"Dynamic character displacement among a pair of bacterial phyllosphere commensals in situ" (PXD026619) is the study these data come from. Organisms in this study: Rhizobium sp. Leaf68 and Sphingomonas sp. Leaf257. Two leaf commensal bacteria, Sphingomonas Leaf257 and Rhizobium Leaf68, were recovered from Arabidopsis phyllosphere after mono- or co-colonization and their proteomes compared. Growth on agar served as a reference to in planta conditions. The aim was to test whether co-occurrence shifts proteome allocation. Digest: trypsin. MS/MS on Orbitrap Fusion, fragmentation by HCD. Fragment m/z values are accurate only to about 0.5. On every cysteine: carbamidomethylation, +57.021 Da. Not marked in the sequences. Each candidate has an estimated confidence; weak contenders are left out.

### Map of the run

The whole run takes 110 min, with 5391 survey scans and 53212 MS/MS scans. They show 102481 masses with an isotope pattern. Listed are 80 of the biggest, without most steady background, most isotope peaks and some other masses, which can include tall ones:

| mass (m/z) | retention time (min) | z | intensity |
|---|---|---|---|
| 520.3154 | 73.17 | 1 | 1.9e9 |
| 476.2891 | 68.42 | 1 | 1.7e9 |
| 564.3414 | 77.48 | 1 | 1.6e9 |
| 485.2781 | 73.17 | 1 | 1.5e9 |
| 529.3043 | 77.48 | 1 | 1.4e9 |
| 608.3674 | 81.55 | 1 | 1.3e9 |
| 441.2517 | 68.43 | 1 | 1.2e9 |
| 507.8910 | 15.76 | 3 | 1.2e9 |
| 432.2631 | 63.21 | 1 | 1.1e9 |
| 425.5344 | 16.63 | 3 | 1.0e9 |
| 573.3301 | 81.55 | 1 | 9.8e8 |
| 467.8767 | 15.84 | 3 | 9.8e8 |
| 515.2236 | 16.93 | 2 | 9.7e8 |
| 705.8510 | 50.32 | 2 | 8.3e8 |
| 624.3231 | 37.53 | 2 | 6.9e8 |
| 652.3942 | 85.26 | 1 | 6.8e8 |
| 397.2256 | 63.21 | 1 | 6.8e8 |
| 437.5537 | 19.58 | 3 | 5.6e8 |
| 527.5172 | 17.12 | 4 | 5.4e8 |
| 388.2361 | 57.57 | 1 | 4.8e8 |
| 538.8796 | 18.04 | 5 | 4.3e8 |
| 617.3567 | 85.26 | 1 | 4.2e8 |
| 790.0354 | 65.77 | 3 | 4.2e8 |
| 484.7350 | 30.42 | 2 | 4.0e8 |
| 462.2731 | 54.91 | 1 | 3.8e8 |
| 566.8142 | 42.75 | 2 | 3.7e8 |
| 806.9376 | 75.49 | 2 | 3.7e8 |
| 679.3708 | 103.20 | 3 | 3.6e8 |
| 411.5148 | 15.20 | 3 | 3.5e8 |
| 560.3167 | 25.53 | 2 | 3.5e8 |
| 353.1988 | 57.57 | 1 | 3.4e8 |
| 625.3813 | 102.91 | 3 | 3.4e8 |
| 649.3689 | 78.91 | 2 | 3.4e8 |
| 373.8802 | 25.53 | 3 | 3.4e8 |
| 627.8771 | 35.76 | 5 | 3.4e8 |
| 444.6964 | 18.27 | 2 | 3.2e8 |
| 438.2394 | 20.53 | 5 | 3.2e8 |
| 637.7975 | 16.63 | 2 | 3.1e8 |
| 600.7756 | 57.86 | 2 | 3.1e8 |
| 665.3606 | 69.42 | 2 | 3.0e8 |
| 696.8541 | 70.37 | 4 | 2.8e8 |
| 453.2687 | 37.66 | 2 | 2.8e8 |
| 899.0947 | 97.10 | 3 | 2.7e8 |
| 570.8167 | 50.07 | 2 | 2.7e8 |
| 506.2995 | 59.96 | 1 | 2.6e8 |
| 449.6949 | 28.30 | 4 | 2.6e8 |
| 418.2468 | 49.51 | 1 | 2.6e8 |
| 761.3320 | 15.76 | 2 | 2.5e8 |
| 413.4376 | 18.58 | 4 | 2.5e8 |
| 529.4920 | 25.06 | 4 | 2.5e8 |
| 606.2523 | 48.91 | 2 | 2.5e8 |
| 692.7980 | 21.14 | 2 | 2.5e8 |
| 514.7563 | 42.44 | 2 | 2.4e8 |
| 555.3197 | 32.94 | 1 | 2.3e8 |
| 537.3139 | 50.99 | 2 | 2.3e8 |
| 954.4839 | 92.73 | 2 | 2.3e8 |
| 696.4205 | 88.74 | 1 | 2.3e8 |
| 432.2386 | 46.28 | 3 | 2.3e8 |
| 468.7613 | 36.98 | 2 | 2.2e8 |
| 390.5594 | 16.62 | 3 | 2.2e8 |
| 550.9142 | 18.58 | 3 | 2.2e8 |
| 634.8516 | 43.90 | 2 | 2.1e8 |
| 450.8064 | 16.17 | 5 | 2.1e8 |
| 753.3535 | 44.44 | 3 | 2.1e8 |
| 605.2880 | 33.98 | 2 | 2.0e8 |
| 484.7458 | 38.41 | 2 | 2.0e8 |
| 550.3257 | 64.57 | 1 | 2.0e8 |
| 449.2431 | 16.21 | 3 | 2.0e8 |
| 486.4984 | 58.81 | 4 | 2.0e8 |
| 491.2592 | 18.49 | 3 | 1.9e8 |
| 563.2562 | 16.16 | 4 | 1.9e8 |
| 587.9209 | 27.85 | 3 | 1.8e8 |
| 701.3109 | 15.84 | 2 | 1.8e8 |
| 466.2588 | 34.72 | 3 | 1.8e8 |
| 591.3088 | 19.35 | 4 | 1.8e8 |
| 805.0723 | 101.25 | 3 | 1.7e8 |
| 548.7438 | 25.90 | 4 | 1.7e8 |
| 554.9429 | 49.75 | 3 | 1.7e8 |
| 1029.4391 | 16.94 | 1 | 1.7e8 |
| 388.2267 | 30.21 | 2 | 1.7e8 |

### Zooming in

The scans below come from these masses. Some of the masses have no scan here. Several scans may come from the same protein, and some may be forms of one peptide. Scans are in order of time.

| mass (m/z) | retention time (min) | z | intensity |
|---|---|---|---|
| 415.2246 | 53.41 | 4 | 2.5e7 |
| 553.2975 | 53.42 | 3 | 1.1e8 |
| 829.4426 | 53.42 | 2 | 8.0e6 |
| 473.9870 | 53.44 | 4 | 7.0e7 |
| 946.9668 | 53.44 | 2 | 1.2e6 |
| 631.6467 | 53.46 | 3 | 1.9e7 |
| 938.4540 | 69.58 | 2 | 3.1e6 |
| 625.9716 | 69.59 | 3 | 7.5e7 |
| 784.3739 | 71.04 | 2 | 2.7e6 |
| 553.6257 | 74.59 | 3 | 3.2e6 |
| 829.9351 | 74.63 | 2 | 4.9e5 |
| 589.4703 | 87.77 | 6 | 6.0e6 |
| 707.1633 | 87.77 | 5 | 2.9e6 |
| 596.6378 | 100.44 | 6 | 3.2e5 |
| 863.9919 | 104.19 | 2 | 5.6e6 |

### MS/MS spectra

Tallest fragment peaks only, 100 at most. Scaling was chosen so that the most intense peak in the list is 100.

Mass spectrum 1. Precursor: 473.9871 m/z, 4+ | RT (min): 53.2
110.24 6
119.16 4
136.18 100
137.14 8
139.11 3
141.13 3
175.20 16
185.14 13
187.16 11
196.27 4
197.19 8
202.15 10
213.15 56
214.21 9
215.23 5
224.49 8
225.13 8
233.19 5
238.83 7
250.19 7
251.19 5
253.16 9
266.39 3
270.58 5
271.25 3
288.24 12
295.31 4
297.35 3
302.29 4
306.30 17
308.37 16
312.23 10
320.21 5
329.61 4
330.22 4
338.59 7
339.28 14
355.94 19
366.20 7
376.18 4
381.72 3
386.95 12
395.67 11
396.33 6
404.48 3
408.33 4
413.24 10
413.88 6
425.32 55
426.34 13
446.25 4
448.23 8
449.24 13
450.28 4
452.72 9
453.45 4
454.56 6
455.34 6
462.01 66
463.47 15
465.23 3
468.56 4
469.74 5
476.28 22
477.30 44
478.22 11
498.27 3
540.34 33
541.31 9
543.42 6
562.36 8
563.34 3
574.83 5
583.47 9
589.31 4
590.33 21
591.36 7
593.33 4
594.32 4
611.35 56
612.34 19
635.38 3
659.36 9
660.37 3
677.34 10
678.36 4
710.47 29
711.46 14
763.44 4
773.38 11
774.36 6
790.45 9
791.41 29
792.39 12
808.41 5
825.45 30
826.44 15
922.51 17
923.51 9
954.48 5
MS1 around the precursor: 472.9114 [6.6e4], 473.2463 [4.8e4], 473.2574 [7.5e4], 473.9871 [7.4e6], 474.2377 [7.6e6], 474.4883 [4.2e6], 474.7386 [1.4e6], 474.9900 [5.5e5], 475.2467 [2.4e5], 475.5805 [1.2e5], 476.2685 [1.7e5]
Assignments: y1 +R (175.20), y2 +L (288.24), y3 +H (425.32), y3^2 (213.15), y4 +D (540.34), y5 +A (611.35), y5^2 (306.30), y6 +V (710.47), y6^2 (355.94), y7 +D (825.45), y7^2 (413.24), y8 +P (922.51), y8^2 (462.01), y8^3 (308.37), y9^2 +Y (543.42), y3-NH3 (408.33), y5-H2O (593.33), y5-NH3 (594.32), b2-NH3 (225.13), b4-H2O (476.28), b5-NH3 (590.33), b7-H2O (790.45), b7-NH3 (791.41), b4-NH3 or b8-H2O^2 (477.30), b12^2 or b6-NH3 (677.34), immonium H (110.24), immonium Y (136.18), y3 13C (426.34), y4 13C (541.31), y5 13C (612.34), y6 13C (711.46), b7-NH3 13C (792.39), y8 13C (923.51)
Shortlist: {"QLDHLSNYPDVADHLR": "very high"}

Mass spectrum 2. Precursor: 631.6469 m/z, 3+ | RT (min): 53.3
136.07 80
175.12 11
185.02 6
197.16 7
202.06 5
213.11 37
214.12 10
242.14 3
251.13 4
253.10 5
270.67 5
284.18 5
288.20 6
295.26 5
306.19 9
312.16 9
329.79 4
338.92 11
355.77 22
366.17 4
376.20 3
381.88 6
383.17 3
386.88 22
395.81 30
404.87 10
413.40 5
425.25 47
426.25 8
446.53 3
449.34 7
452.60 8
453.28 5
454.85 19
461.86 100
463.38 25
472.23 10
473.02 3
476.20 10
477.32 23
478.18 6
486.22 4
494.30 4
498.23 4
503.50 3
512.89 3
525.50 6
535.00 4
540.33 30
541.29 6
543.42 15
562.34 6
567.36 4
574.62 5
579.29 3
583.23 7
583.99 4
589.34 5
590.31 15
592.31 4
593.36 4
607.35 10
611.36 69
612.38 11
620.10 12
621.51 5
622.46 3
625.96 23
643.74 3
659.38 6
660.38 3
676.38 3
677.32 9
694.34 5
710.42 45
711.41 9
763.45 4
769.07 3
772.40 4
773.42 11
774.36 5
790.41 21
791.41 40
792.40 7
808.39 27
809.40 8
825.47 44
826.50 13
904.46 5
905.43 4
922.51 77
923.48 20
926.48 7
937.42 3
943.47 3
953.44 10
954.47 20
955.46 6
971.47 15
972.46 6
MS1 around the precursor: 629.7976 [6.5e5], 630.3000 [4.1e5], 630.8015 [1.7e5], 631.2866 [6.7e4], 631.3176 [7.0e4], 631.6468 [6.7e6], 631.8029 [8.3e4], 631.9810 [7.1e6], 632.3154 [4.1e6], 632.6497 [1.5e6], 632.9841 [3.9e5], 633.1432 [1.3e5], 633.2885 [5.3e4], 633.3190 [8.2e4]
Same neutral mass as scan 1, in a different charge state and at about the same time. Shared peaks include that scan's y5, y5^2, y6, y6^2, y7, y8, y8^2 and y9^2.
Assignments: y1 +R (175.12), y2 +L (288.20), y3 +H (425.25), y3^2 (213.11), y4 +D (540.33), y5 +A (611.36), y5^2 (306.19), y6 +V (710.42), y6^2 (355.77), y7 +D (825.47), y8 +P (922.51), y8^2 (461.86), y9^2 +Y (543.42), b2 +QL (242.14), b4 +DH (494.30), b5 +L (607.35), b6 +S (694.34), b7 +N (808.39), b7^2 (404.87), b8 +Y (971.47), b8^2 (486.22), b4-H2O (476.20), b5-NH3 (590.31), b6-H2O (676.38), b7-H2O (790.41), b7-NH3 (791.41), b8-H2O (953.44), b8-NH3 (954.47), b8-H2O^2 or b4-NH3 (477.32), b12^2 or b6-NH3 (677.32), parent-H2O^3 (625.96), immonium Y (136.07), y3 13C (426.25), y4 13C (541.29), y5 13C (612.38), y6 13C (711.41), b7-NH3 13C (792.40), b7 13C (809.40), y8 13C (923.48), b8-NH3 13C (955.46), b8 13C (972.46)
Shortlist: {"QLDHLSNYPDVADHLR": "very high"}

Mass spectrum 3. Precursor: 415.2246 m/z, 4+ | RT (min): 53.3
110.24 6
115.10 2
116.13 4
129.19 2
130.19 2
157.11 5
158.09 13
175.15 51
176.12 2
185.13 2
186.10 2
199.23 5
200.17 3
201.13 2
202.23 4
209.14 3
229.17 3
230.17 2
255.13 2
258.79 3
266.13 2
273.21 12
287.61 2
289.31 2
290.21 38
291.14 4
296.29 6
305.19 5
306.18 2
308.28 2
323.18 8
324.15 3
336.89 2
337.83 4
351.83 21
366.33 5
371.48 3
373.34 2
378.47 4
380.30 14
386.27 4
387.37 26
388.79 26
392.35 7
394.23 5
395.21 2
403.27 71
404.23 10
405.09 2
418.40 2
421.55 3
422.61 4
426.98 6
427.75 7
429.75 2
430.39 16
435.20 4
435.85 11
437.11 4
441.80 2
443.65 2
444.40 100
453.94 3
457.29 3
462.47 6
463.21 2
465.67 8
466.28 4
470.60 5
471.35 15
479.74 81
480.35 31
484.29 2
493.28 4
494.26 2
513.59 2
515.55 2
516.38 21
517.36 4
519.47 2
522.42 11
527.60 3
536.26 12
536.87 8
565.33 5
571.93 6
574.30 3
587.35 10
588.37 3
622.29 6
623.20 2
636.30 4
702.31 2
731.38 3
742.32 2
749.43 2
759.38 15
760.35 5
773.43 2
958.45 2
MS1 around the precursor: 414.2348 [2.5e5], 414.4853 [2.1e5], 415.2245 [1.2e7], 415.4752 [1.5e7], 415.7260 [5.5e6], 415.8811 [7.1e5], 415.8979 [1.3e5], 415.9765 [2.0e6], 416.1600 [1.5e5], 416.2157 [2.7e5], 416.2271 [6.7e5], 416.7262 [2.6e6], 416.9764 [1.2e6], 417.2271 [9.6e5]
Assignments: y1 +R (175.15), y2 +D (290.21), y3 +I (403.27), y4 +L (516.38), y5 +A (587.35), b3 +NAH (323.18), b4 +A (394.23), b5 +V (493.28), b6 +E (622.29), b7 +H (759.38), b7^2 (380.30), b8^2 +Q (444.40), b9 +A (958.45), b9^2 (479.74), b10^2 +L (536.26), b11^2 +A (571.93), y1-H2O (157.11), y2-NH3 (273.21), b3-H2O (305.19), a2 or y1-NH3 (158.09), b4 13C (395.21), y3 13C (404.23), y4 13C (517.36), y5 13C (588.37), b6 13C (623.20), b7 13C (760.35)
Shortlist: {"NAHAVEHQALALIDR": "very high"}

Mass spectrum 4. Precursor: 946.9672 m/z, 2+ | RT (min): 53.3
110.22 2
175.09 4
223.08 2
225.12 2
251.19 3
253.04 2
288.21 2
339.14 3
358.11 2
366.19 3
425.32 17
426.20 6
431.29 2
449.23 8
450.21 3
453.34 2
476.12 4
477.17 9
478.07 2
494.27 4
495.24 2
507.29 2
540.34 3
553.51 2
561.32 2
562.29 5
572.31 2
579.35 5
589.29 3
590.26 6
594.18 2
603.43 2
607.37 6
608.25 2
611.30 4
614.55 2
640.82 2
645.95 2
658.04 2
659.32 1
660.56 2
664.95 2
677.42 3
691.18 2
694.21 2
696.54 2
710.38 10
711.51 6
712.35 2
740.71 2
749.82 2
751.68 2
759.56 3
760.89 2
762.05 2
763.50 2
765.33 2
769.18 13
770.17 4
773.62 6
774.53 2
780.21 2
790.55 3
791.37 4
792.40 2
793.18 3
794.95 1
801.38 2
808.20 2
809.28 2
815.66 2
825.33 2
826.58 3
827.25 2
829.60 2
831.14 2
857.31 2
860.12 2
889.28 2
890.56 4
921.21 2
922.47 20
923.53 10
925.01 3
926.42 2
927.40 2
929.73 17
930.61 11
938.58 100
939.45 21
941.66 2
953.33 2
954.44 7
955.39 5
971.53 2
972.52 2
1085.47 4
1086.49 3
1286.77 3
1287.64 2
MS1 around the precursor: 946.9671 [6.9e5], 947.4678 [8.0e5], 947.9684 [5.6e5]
The same neutral mass as scan 1, at another charge and at about the same time. Recurring here: scan 1's y1, y2, y3, y4, y5, y6, y7 and y8.
Assignments: y1 +R (175.09), y2 +L (288.21), y3 +H (425.32), y4 +D (540.34), y5 +A (611.30), y6 +V (710.38), y7 +D (825.33), y8 +P (922.47), y9 +Y (1085.47), y13^2 (769.18), b4 (494.27), b5 +L (607.37), b6 +S (694.21), b2-NH3 (225.12), b3-H2O (339.14), b4-H2O (476.12), b4-NH3 (477.17), b5-H2O (589.29), b5-NH3 (590.26), b7-NH3 (791.37), b8-NH3 (954.44), a5 (579.35), y3 13C (426.20), b4-NH3 13C (478.07), b5 13C (608.25), y6 13C (711.51), b7-NH3 13C (792.40), y8 13C (923.53), b8-NH3 13C (955.39), y9 13C (1086.49)
Shortlist: {"QLDHLSNYPDVADHLR": "very high"}

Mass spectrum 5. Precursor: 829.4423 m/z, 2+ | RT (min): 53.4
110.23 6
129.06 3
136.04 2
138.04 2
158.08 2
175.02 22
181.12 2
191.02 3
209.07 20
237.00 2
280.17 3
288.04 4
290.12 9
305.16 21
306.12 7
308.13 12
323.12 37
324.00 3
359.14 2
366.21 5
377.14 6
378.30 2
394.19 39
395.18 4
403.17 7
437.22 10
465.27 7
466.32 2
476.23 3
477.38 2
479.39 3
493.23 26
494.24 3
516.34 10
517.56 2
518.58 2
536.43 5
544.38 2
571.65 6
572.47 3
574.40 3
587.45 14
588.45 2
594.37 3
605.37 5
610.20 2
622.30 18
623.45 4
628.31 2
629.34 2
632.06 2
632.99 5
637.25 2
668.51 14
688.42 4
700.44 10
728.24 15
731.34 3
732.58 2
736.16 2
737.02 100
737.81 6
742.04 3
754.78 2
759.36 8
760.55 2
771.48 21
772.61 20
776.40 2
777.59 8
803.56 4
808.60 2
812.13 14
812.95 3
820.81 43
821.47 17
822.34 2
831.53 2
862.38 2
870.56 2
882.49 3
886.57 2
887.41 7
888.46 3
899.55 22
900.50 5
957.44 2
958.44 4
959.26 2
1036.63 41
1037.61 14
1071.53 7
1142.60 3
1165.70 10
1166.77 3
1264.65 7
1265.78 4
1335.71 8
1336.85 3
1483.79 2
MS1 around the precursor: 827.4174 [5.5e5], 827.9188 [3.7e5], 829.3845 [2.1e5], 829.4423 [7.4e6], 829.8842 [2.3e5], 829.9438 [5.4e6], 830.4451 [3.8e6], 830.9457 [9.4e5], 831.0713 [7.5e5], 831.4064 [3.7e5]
The same neutral mass as scan 3, in a different charge state and at about the same time. Recurring here: scan 3's b6, b7, b9, y1, y2, y3, y4 and y5.
Assignments: y1 +R (175.02), y2 +D (290.12), y3 +I (403.17), y4 +L (516.34), y5 +A (587.45), y6 +L (700.44), y7 +A (771.48), y8 +Q (899.55), y9 +H (1036.63), y10 +E (1165.70), y11 +V (1264.65), y11^2 (632.99), y12 +A (1335.71), y12^2 (668.51), y13^2 +H (737.02), b3 +NAH (323.12), b4 +A (394.19), b5 +V (493.23), b6 +E (622.30), b7 +H (759.36), b8 +Q (887.41), b9 +A (958.44), b10 +L (1071.53), b11 +A (1142.60), b14 +LID (1483.79), y8-NH3 (882.49), b3-H2O (305.16), b4-NH3 (377.14), b5-NH3 (476.23), b6-NH3 (605.37), a4 (366.21), a5 (465.27), a6 (594.37), a7 (731.34), parent-H2O^2 (820.81), immonium H (110.23), b4-NH3 13C (378.30), b4 13C (395.18), b5 13C (494.24), y5 13C (588.45), b6 13C (623.45), b7 13C (760.55), b8 13C (888.46), y8 13C (900.50), b9 13C (959.26), y9 13C (1037.61), y10 13C (1166.77), y11 13C (1265.78), y12 13C (1336.85)
Shortlist: {"NAHAVEHQALALIDR": "very high"}

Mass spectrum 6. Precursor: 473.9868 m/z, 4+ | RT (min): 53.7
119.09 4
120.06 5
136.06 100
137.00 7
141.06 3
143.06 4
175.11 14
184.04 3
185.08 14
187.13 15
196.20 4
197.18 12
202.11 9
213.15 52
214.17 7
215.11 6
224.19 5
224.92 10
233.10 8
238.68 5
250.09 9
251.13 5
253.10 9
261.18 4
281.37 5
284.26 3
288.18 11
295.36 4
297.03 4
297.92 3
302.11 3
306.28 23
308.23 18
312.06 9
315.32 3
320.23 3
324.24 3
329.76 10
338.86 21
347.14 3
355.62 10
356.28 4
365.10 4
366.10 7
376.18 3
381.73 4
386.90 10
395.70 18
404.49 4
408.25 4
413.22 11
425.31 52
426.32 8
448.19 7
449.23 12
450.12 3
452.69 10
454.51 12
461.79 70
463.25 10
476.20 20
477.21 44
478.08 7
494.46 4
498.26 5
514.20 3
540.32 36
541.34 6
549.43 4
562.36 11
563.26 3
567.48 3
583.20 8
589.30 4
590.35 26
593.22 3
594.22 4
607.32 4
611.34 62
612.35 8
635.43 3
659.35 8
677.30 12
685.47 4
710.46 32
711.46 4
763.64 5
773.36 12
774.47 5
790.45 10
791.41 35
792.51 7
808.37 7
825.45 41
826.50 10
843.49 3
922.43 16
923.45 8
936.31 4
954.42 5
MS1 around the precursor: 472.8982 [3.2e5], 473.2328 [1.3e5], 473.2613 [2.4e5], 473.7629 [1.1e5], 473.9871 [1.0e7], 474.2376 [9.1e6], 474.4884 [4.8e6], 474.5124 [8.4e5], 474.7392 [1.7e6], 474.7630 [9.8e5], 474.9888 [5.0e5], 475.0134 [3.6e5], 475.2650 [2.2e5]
The same neutral mass as scan 2, in a different charge state and at about the same time. The peaks in common include that scan's y3^2, y4, y5, y5^2, y6, y7, y8 and y8^2.
Assignments: y1 +R (175.11), y2 +L (288.18), y3 +H (425.31), y3^2 (213.15), y4 +D (540.32), y5 +A (611.34), y5^2 (306.28), y6 +V (710.46), y7 +D (825.45), y7^2 (413.22), y8 +P (922.43), y8^2 (461.79), y8^3 (308.23), b5 (607.32), y3-NH3 (408.25), b2-H2O (224.19), b4-H2O (476.20), b5-NH3 (590.35), b7-H2O (790.45), b7-NH3 (791.41), b4-NH3 or b8-H2O^2 (477.21), b12^2 or b6-NH3 (677.30), immonium Y (136.06), y3 13C (426.32), y4 13C (541.34), y5 13C (612.35), y6 13C (711.46), b7-NH3 13C (792.51), y8 13C (923.45)
Shortlist: {"QLDHLSNYPDVADHLR": "very high"}

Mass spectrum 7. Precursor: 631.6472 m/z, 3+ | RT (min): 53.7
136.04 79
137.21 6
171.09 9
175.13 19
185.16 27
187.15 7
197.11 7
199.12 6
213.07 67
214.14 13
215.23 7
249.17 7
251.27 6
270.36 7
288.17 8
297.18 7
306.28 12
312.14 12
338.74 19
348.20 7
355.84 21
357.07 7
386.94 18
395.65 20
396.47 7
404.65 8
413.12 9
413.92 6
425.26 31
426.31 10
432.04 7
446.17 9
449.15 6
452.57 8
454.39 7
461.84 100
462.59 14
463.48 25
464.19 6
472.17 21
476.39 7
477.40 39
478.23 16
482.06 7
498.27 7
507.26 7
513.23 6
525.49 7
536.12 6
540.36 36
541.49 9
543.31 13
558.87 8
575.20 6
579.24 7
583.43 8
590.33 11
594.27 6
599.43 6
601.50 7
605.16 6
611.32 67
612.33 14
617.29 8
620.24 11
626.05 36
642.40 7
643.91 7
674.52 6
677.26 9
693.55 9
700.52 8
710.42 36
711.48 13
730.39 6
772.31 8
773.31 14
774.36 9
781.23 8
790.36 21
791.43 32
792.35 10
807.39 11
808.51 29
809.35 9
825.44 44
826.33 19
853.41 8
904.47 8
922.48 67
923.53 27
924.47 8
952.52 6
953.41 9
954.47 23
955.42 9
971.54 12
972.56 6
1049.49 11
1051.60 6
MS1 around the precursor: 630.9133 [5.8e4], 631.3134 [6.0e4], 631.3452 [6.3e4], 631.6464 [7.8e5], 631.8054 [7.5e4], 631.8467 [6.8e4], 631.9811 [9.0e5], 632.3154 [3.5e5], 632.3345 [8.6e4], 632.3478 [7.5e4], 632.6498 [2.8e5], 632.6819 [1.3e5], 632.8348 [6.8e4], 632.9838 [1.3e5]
The same neutral mass as scan 4, at another charge and at about the same time. Shared peaks include that scan's y1, y2, y3, y4, y5, y6, y7 and y8.
Assignments: y1 +R (175.13), y2 +L (288.17), y3 +H (425.26), y3^2 (213.07), y4 +D (540.36), y5 +A (611.32), y5^2 (306.28), y6 +V (710.42), y6^2 (355.84), y7 +D (825.44), y8 +P (922.48), y8^2 (461.84), y9^2 +Y (543.31), y11^2 +SN (643.91), y12^2 +L (700.52), b8 (971.54), y5-NH3 (594.27), y7-H2O (807.39), y8-H2O (904.47), b5-NH3 (590.33), b7-H2O (790.36), b8-H2O^2 (477.40), b12^2 or b6-NH3 (677.26), immonium Y (136.04), y3 13C (426.31), y4 13C (541.49), y5 13C (612.33), y6 13C (711.48), y8 13C (923.53), b8 13C (972.56)
Shortlist: {"QLDHLSNYPDVADHLR": "very high"}

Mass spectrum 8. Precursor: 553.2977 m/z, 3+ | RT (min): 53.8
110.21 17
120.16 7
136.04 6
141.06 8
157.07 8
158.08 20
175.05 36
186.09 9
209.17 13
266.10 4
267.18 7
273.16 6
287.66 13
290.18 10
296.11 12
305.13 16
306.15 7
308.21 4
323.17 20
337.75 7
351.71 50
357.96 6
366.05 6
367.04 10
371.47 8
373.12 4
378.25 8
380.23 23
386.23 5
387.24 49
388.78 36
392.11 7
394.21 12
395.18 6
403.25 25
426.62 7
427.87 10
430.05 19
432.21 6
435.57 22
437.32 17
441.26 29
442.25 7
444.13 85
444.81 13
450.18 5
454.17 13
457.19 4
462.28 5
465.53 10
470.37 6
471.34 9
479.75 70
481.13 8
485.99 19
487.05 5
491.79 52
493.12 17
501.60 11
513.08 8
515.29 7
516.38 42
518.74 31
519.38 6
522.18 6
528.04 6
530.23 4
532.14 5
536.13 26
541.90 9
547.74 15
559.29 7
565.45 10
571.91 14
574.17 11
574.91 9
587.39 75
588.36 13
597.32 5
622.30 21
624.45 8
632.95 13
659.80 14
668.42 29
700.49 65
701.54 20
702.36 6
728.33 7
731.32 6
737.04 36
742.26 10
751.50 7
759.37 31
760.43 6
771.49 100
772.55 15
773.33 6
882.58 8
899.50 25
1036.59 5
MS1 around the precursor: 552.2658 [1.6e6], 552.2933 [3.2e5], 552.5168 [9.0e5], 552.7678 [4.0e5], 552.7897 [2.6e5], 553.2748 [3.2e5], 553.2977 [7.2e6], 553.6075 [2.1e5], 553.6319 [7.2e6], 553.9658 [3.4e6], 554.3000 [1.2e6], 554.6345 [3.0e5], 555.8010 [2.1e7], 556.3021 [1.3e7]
The same neutral mass as scan 5, at another charge and at about the same time. Shared peaks include scan 5's y5, y6, y7, y8, y9, y11^2, y12^2 and y13^2.
Assignments: y1 +R (175.05), y2 +D (290.18), y3 +I (403.25), y4 +L (516.38), y5 +A (587.39), y6 +L (700.49), y7 +A (771.49), y8 +Q (899.50), y9 +H (1036.59), y9^2 (518.74), y11^2 +VE (632.95), y12^2 +A (668.42), y13^2 +H (737.04), y13^3 (491.79), b2 +NA (186.09), b3 +H (323.17), b4 +A (394.21), b5 +V (493.12), b6 +E (622.30), b7 +H (759.37), b7^2 (380.23), b8^2 +Q (444.13), b9^2 +A (479.75), b11^2 +LA (571.91), y2-NH3 (273.16), b3-H2O (305.13), a2 or y1-NH3 (158.08), immonium H (110.21), y5 13C (588.36), y6 13C (701.54), b7 13C (760.43)
Shortlist: {"NAHAVEHQALALIDR": "very high"}

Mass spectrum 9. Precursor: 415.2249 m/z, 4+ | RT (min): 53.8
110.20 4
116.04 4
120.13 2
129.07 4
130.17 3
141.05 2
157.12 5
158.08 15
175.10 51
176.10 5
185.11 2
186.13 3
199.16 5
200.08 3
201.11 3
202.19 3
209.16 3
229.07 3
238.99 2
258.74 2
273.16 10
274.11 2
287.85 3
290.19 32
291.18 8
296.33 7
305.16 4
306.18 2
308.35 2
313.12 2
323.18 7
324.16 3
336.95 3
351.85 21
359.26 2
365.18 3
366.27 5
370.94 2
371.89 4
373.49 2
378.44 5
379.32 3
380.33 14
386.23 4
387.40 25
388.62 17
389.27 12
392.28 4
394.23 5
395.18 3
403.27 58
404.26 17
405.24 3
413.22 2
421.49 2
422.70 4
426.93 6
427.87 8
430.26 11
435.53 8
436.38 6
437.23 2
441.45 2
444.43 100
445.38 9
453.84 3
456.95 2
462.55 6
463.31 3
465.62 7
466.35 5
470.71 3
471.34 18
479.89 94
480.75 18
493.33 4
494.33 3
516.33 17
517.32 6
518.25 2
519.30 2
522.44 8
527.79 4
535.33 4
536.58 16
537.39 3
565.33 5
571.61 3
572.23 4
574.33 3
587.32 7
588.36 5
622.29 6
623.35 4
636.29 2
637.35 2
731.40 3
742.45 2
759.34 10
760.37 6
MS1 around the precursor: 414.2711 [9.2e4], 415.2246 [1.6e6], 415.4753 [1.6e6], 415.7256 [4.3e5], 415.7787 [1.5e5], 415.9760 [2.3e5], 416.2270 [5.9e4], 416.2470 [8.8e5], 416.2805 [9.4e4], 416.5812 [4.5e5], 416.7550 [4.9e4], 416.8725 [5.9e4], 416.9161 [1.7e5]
The same neutral mass as scan 5, at another charge and at about the same time. Shared peaks include scan 5's b5, b6, b7, y1, y2, y3, y4 and y5.
Assignments: y1 +R (175.10), y2 +D (290.19), y3 +I (403.27), y4 +L (516.33), y5 +A (587.32), y10^3 (389.27), b2 +NA (186.13), b3 +H (323.18), b4 +A (394.23), b5 +V (493.33), b6 +E (622.29), b7 +H (759.34), b7^2 (380.33), b8^2 +Q (444.43), b9^2 +A (479.89), b10^2 +L (536.58), y2-NH3 (273.16), a2 or y1-NH3 (158.08), y3 13C (404.26), y4 13C (517.32), b7 13C (760.37)
Shortlist: {"NAHAVEHQALALIDR": "very high"}

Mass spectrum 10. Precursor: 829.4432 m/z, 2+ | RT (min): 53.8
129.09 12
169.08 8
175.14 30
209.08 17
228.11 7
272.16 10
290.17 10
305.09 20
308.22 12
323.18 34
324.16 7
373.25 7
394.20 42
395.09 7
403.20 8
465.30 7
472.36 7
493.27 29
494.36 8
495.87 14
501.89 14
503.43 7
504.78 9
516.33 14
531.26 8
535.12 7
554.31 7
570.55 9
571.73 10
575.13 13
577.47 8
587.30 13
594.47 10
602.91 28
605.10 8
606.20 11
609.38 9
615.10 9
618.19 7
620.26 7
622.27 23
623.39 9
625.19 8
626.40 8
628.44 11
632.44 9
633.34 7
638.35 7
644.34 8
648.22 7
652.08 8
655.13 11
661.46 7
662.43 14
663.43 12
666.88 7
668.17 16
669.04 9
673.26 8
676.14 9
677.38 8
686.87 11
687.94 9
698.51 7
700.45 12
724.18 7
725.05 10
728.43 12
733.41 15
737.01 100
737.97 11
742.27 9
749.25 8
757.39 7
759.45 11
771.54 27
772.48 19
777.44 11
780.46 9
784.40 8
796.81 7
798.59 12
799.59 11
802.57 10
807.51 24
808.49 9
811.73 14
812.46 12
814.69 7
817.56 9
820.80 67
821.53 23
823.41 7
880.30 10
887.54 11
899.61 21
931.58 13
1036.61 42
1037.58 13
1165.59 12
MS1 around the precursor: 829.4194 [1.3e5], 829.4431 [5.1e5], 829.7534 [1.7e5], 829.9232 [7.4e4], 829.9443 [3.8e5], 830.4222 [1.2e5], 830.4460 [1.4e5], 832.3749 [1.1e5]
Same neutral mass as scan 8, in a different charge state and at about the same time. The peaks in common include that scan's y3, y4, y5, y6, y7, y8, y9 and y13^2.
Assignments: y1 +R (175.14), y2 +D (290.17), y3 +I (403.20), y4 +L (516.33), y5 +A (587.30), y6 +L (700.45), y7 +A (771.54), y8 +Q (899.61), y9 +H (1036.61), y10 +E (1165.59), y13^2 +HAV (737.01), b3 +NAH (323.18), b4 +A (394.20), b5 +V (493.27), b6 +E (622.27), b7 +H (759.45), b8 +Q (887.54), y2-H2O (272.16), b2-NH3 (169.08), b3-H2O (305.09), a5 (465.30), parent-H2O^2 (820.80), b4 13C (395.09), b5 13C (494.36), b6 13C (623.39), y9 13C (1037.58)
Shortlist: {"NAHAVEHQALALIDR": "very high"}

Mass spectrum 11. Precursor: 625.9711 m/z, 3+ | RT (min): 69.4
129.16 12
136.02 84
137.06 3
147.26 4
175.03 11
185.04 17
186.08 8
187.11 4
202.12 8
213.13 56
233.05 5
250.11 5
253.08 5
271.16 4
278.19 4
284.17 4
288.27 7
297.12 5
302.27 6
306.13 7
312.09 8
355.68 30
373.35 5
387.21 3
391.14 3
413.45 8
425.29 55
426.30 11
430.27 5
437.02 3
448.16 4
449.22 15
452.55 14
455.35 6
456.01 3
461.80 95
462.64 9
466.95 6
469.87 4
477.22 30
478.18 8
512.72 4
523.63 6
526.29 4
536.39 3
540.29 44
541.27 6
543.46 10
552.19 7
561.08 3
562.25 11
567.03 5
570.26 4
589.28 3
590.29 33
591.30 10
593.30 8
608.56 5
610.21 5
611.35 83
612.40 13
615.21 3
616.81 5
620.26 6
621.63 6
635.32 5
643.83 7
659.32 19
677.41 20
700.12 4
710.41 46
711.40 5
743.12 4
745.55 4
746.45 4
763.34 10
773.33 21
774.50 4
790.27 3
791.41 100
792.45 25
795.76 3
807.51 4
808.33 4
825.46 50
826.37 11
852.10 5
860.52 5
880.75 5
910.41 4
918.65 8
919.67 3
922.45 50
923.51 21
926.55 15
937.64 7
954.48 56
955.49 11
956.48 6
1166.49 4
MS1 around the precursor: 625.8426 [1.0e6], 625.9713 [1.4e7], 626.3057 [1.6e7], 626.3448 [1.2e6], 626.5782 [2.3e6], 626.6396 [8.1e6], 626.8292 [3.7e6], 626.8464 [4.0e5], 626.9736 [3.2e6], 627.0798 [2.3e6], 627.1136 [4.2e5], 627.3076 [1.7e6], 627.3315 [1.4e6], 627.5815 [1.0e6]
Against scan 6, the neutral mass is about 17.03 Da lighter. Recurring here: scan 6's y3^2, y4, y5, y6, y7, y7^2, y8 and y8^2. Shifted by that mass: scan 6's b5 to 590.29.
Assignments: y1 +R (175.03), y2 +L (288.27), y3 +H (425.29), y3^2 (213.13), y4 +D (540.29), y5 +A (611.35), y6 +V (710.41), y6^2 (355.68), y7 +D (825.46), y7^2 (413.45), y8 +P (922.45), y8^2 (461.80), y9^2 +Y (543.46), y11^2 +SN (643.83), b4 (477.22), b5 +L (590.29), b6 +S (677.41), b7 +N (791.41), b8 +Y (954.48), b9^2 +P (526.29), b10 +D (1166.49), y5-H2O (593.30), b6-H2O (659.32), b7-H2O (773.33), a3 (312.09), a4 (449.22), immonium Y (136.02), y3 13C (426.30), b4 13C (478.18), y4 13C (541.27), b5 13C (591.30), y5 13C (612.40), y6 13C (711.40), b7-H2O 13C (774.50), b7 13C (792.45), y8 13C (923.51), b8 13C (955.49)
Shortlist: {"[Gln->pyro-Glu]-QLDHLSNYPDVADHLR": "very high"}

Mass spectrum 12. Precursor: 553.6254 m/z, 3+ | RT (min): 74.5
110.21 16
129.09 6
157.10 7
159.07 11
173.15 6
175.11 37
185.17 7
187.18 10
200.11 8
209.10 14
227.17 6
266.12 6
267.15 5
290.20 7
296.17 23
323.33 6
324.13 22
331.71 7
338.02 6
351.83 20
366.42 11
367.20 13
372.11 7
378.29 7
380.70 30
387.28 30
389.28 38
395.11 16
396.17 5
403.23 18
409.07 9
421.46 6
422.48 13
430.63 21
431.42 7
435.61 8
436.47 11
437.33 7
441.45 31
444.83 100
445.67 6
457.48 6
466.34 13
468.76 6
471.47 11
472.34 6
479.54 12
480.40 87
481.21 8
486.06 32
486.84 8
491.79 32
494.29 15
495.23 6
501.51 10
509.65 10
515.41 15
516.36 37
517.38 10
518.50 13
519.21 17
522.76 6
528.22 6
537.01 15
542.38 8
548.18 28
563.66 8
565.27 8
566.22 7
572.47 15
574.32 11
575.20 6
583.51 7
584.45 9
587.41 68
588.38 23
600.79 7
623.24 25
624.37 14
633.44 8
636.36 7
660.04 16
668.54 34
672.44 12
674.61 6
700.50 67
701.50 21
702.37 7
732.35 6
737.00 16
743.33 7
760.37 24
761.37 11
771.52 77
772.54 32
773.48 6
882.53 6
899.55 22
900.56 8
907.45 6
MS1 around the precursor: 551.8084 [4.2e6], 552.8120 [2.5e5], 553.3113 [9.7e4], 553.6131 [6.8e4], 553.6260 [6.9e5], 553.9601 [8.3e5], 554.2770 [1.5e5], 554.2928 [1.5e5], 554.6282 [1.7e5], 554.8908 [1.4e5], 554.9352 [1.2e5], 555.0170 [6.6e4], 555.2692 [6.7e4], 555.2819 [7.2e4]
Compared with scan 10, this peptide measures about 0.98 Da heavier. Shared peaks include that scan's y2, y3, y4, y5, y6, y7, y8 and y13^2.
Assignments: y1 +R (175.11), y2 +D (290.20), y3 +I (403.23), y4 +L (516.36), y5 +A (587.41), y6 +L (700.50), y7 +A (771.52), y8 +Q (899.55), y10^2 +EH (583.51), y10^3 (389.28), y12^2 +AV (668.54), y13^2 +H (737.00), y13^3 (491.79), b2 +N[Deamidated]A (187.18), b3 +H (324.13), b4 +A (395.11), b5 +V (494.29), b6 +E (623.24), b7 +H (760.37), b7^2 (380.70), b8^2 +Q (444.83), b9^2 +A (480.40), b10^2 +L (537.01), b11^2 +A (572.47), y1-H2O (157.10), b9-H2O^2 (471.47), a2 (159.07), a3 (296.17), a4 (367.20), immonium H (110.21), b4 13C (396.17), b5 13C (495.23), y4 13C (517.38), y5 13C (588.38), y6 13C (701.50), b7 13C (761.37), y8 13C (900.56)
Shortlist: {"N[Deamidated]AHAVEHQALALIDR": "very high"}

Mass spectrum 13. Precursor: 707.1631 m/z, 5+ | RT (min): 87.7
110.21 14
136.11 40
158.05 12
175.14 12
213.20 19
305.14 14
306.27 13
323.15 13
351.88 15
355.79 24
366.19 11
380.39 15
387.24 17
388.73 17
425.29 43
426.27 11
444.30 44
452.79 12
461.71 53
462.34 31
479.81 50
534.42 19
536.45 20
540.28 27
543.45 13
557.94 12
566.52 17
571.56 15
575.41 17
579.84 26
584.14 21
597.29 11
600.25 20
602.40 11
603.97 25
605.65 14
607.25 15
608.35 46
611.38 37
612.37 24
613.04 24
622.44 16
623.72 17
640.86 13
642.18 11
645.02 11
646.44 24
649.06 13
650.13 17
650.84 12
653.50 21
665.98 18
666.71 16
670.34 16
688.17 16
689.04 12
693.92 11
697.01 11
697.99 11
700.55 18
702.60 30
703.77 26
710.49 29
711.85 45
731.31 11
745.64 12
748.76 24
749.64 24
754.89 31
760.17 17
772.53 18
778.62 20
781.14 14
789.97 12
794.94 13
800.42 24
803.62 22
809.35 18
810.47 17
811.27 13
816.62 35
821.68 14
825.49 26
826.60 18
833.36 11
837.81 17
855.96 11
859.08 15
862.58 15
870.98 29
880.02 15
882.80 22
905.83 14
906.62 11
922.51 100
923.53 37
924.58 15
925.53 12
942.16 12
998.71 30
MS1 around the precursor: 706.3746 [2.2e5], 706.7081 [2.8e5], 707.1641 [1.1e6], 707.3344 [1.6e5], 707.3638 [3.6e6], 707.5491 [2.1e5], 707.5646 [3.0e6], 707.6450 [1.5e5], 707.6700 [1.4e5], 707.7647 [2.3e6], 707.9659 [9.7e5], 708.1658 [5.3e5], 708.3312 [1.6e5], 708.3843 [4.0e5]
Relative to scan 4, this peptide measures about 1638.86 Da heavier. Recurring here: that scan's y1, y3, y4, y5, y6, y7 and y8.
Assignments: y1 +R (175.14), y3 +HL (425.29), y4 +D (540.28), y5 +A (611.38), y6 +V (710.49), y7 +D (825.49), y8 +P (922.51), y8^2 (461.71), b3 +NAH (323.15), b7^2 (380.39), b8^2 +Q (444.30), b9^2 +A (479.81), b10^2 +L (536.45), b18^2 (998.71), b19^3 +H (711.85), b22^3 +LSN (816.62), b3-H2O (305.14), immonium H (110.21), immonium Y (136.11), y3 13C (426.27), y7 13C (826.60), y8 13C (923.53)
Shortlist: {"NAHAVEHQALALIDRQLDHLSNYPDVADHLR": "very high"}

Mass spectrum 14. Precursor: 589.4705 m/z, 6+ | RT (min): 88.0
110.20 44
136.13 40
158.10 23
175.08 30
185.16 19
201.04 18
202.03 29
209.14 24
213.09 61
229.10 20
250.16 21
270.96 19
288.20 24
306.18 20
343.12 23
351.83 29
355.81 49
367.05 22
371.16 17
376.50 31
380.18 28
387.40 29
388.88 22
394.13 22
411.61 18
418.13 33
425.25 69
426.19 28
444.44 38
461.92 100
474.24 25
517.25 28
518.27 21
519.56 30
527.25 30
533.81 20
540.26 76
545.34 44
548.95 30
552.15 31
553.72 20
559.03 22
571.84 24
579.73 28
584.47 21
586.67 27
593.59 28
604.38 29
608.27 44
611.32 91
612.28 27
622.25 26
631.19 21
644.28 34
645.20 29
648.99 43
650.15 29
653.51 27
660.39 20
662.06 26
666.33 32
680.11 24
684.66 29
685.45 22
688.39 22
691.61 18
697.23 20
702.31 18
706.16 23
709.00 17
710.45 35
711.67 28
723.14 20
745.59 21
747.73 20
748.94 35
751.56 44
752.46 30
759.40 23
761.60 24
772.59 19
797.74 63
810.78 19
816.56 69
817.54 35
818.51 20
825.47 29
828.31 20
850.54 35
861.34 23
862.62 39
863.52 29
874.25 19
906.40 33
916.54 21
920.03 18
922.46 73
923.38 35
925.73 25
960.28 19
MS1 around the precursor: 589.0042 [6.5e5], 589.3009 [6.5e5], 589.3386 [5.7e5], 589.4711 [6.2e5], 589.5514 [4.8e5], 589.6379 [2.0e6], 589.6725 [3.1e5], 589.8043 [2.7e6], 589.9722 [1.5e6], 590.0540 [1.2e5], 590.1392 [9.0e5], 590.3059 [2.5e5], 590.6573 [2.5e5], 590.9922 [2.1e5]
The same neutral mass as scan 13, in a different charge state and at about the same time. The peaks in common include that scan's y1, y3, y4, y5, y6, y7, y8 and y8^2.
Assignments: y1 +R (175.08), y2 +L (288.20), y3 +H (425.25), y3^2 (213.09), y4 +D (540.26), y5 +A (611.32), y6 +V (710.45), y6^2 (355.81), y7 +D (825.47), y8 +P (922.46), y8^2 (461.92), y20^3 (797.74), b4 (394.13), b6 +VE (622.25), b7 +H (759.40), b7^2 (380.18), b8^2 +Q (444.44), b11^2 +ALA (571.84), b18^3 (666.33), b22^3 (816.56), a2 or y1-NH3 (158.10), y5^2 or b3-NH3 (306.18), immonium H (110.20), immonium Y (136.13), y5 13C (612.28), y8 13C (923.38)
Shortlist: {"NAHAVEHQALALIDRQLDHLSNYPDVADHLR": "very high"}

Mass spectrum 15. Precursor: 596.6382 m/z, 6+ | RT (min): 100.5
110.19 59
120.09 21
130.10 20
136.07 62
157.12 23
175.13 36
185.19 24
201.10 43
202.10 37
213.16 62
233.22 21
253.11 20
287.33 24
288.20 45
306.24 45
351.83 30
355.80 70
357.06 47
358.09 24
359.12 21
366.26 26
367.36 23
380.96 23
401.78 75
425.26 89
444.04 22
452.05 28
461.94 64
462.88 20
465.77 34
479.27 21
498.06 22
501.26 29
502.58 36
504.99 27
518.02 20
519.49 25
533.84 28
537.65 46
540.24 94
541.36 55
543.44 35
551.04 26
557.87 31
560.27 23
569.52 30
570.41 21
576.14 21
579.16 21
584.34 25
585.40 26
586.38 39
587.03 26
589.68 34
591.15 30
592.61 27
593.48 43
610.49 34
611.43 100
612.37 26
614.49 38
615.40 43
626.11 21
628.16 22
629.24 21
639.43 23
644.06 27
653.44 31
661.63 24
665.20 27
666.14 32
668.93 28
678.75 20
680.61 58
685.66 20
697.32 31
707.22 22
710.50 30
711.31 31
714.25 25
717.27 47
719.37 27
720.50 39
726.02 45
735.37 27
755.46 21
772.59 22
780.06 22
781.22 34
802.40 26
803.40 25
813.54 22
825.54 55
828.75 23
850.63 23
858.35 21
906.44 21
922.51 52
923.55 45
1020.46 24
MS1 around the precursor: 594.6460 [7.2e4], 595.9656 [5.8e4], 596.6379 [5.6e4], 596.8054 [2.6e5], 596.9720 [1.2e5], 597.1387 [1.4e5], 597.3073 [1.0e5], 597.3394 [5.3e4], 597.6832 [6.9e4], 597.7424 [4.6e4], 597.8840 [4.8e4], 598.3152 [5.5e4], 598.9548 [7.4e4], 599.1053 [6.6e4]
Relative to scan 14, this peptide measures about 43.01 Da heavier. The peaks in common include scan 14's y1, y2, y3, y4, y5, y6, y7 and y8. Shifted by that mass, divided by the ion's charge: that scan's b7 to 802.40, b7^2 to 401.78, b8^2 to 465.77.
Assignments: y1 +R (175.13), y2 +L (288.20), y3 +H (425.26), y4 +D (540.24), y5 +A (611.43), y6 +V (710.50), y7 +D (825.54), y8 +P (922.51), y9^2 +Y (543.44), y11^2 +SN (644.06), b3 +[Carbamyl]-NAH (366.26), b7 (802.40), b7^2 (401.78), b8^2 +Q (465.77), b9^2 +A (501.26), b10^2 +L (557.87), b16^2 (906.44), y1-H2O (157.12), a1 (130.10), a2 (201.10), immonium H (110.19), immonium Y (136.07), y5 13C (612.37)
Shortlist: {"[Carbamyl]-NAHAVEHQALALIDRQLDHLSNYPDVADHLR": "high"}

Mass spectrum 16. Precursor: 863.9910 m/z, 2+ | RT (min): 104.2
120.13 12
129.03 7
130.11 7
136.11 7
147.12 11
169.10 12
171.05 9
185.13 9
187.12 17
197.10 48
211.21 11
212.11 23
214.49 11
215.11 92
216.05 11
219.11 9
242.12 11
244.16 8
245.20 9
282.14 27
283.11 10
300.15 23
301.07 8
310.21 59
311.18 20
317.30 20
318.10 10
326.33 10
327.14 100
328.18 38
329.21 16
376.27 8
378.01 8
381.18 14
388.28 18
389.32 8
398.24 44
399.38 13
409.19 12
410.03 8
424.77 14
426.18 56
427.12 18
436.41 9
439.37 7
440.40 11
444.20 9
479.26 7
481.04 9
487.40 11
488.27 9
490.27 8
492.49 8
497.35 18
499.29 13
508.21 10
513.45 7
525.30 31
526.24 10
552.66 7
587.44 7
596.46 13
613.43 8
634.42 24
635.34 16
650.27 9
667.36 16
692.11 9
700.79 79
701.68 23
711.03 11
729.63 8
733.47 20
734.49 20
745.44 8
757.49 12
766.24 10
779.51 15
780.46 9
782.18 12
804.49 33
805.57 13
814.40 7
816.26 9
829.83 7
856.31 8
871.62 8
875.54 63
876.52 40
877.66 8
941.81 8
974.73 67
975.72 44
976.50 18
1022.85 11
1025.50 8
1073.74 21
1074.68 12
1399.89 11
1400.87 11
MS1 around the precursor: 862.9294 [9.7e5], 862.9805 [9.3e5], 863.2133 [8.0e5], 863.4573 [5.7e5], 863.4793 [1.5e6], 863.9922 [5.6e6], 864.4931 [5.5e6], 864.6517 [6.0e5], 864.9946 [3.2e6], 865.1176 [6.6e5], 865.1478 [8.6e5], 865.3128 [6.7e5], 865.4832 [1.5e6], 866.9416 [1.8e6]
Assignments: y1 +K (147.12), y3 +GL (317.30), y4 +A (388.28), y5 +V (487.40), y6 +F (634.42), y7 +V (733.47), y8 +A (804.49), y9 +A (875.54), y10 +V (974.73), y11 +V (1073.74), y14 +PND (1399.89), y14^2 (700.79), b2 +[Acetyl]-AT (215.11), y1-H2O (129.03), y2-H2O (242.12), b2-H2O (197.10), b3-H2O (310.21), a2 (187.12), a3 or y3-NH3 (300.15), immonium F (120.13), y8 13C (805.57), y9 13C (876.52), y10 13C (975.72), y11 13C (1074.68), y14 13C (1400.87)
Shortlist: {"[Acetyl]-ATLPNDVVAAVFVAGLK": "very high"}

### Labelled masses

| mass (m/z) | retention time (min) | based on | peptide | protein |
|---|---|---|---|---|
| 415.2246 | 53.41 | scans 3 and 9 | NAHAVEHQALALIDR | Ferritin-like domain-containing protein (A0ABU5LRJ0) |
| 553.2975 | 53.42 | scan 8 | NAHAVEHQALALIDR | Ferritin-like domain-containing protein (A0ABU5LRJ0) |
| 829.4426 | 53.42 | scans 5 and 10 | NAHAVEHQALALIDR | Ferritin-like domain-containing protein (A0ABU5LRJ0) |
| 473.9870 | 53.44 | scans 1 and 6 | QLDHLSNYPDVADHLR | Ferritin-like domain-containing protein (A0ABU5LRJ0) |
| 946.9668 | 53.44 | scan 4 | QLDHLSNYPDVADHLR | Ferritin-like domain-containing protein (A0ABU5LRJ0) |
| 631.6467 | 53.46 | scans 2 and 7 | QLDHLSNYPDVADHLR | Ferritin-like domain-containing protein (A0ABU5LRJ0) |
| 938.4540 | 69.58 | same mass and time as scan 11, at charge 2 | [Gln->pyro-Glu]-QLDHLSNYPDVADHLR | Ferritin-like domain-containing protein (A0ABU5LRJ0) |
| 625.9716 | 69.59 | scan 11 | [Gln->pyro-Glu]-QLDHLSNYPDVADHLR | Ferritin-like domain-containing protein (A0ABU5LRJ0) |
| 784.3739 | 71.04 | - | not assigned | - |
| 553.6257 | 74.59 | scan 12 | N[Deamidated]AHAVEHQALALIDR | Ferritin-like domain-containing protein (A0ABU5LRJ0) |
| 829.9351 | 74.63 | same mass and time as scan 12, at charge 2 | N[Deamidated]AHAVEHQALALIDR | Ferritin-like domain-containing protein (A0ABU5LRJ0) |
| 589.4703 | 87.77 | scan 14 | NAHAVEHQALALIDRQLDHLSNYPDVADHLR | Ferritin-like domain-containing protein (A0ABU5LRJ0) |
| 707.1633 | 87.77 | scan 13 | NAHAVEHQALALIDRQLDHLSNYPDVADHLR | Ferritin-like domain-containing protein (A0ABU5LRJ0) |
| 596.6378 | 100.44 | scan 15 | [Carbamyl]-NAHAVEHQALALIDRQLDHLSNYPDVADHLR | Ferritin-like domain-containing protein (A0ABU5LRJ0) |
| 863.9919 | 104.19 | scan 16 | [Acetyl]-ATLPNDVVAAVFVAGLK | Ferritin-like domain-containing protein (A0ABU5LRJ0) |

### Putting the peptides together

- Scans 1, 2, 3, 4, 5, 6, 7, 8, 9, 10, 11, 12, 13, 14, 15 and 16: 4 peptides of Ferritin-like domain-containing protein (N4G62_11010, A0ABU5LRJ0, Sphingomonas sanguinis). These scans cover residues 2-49 of its 173 residues.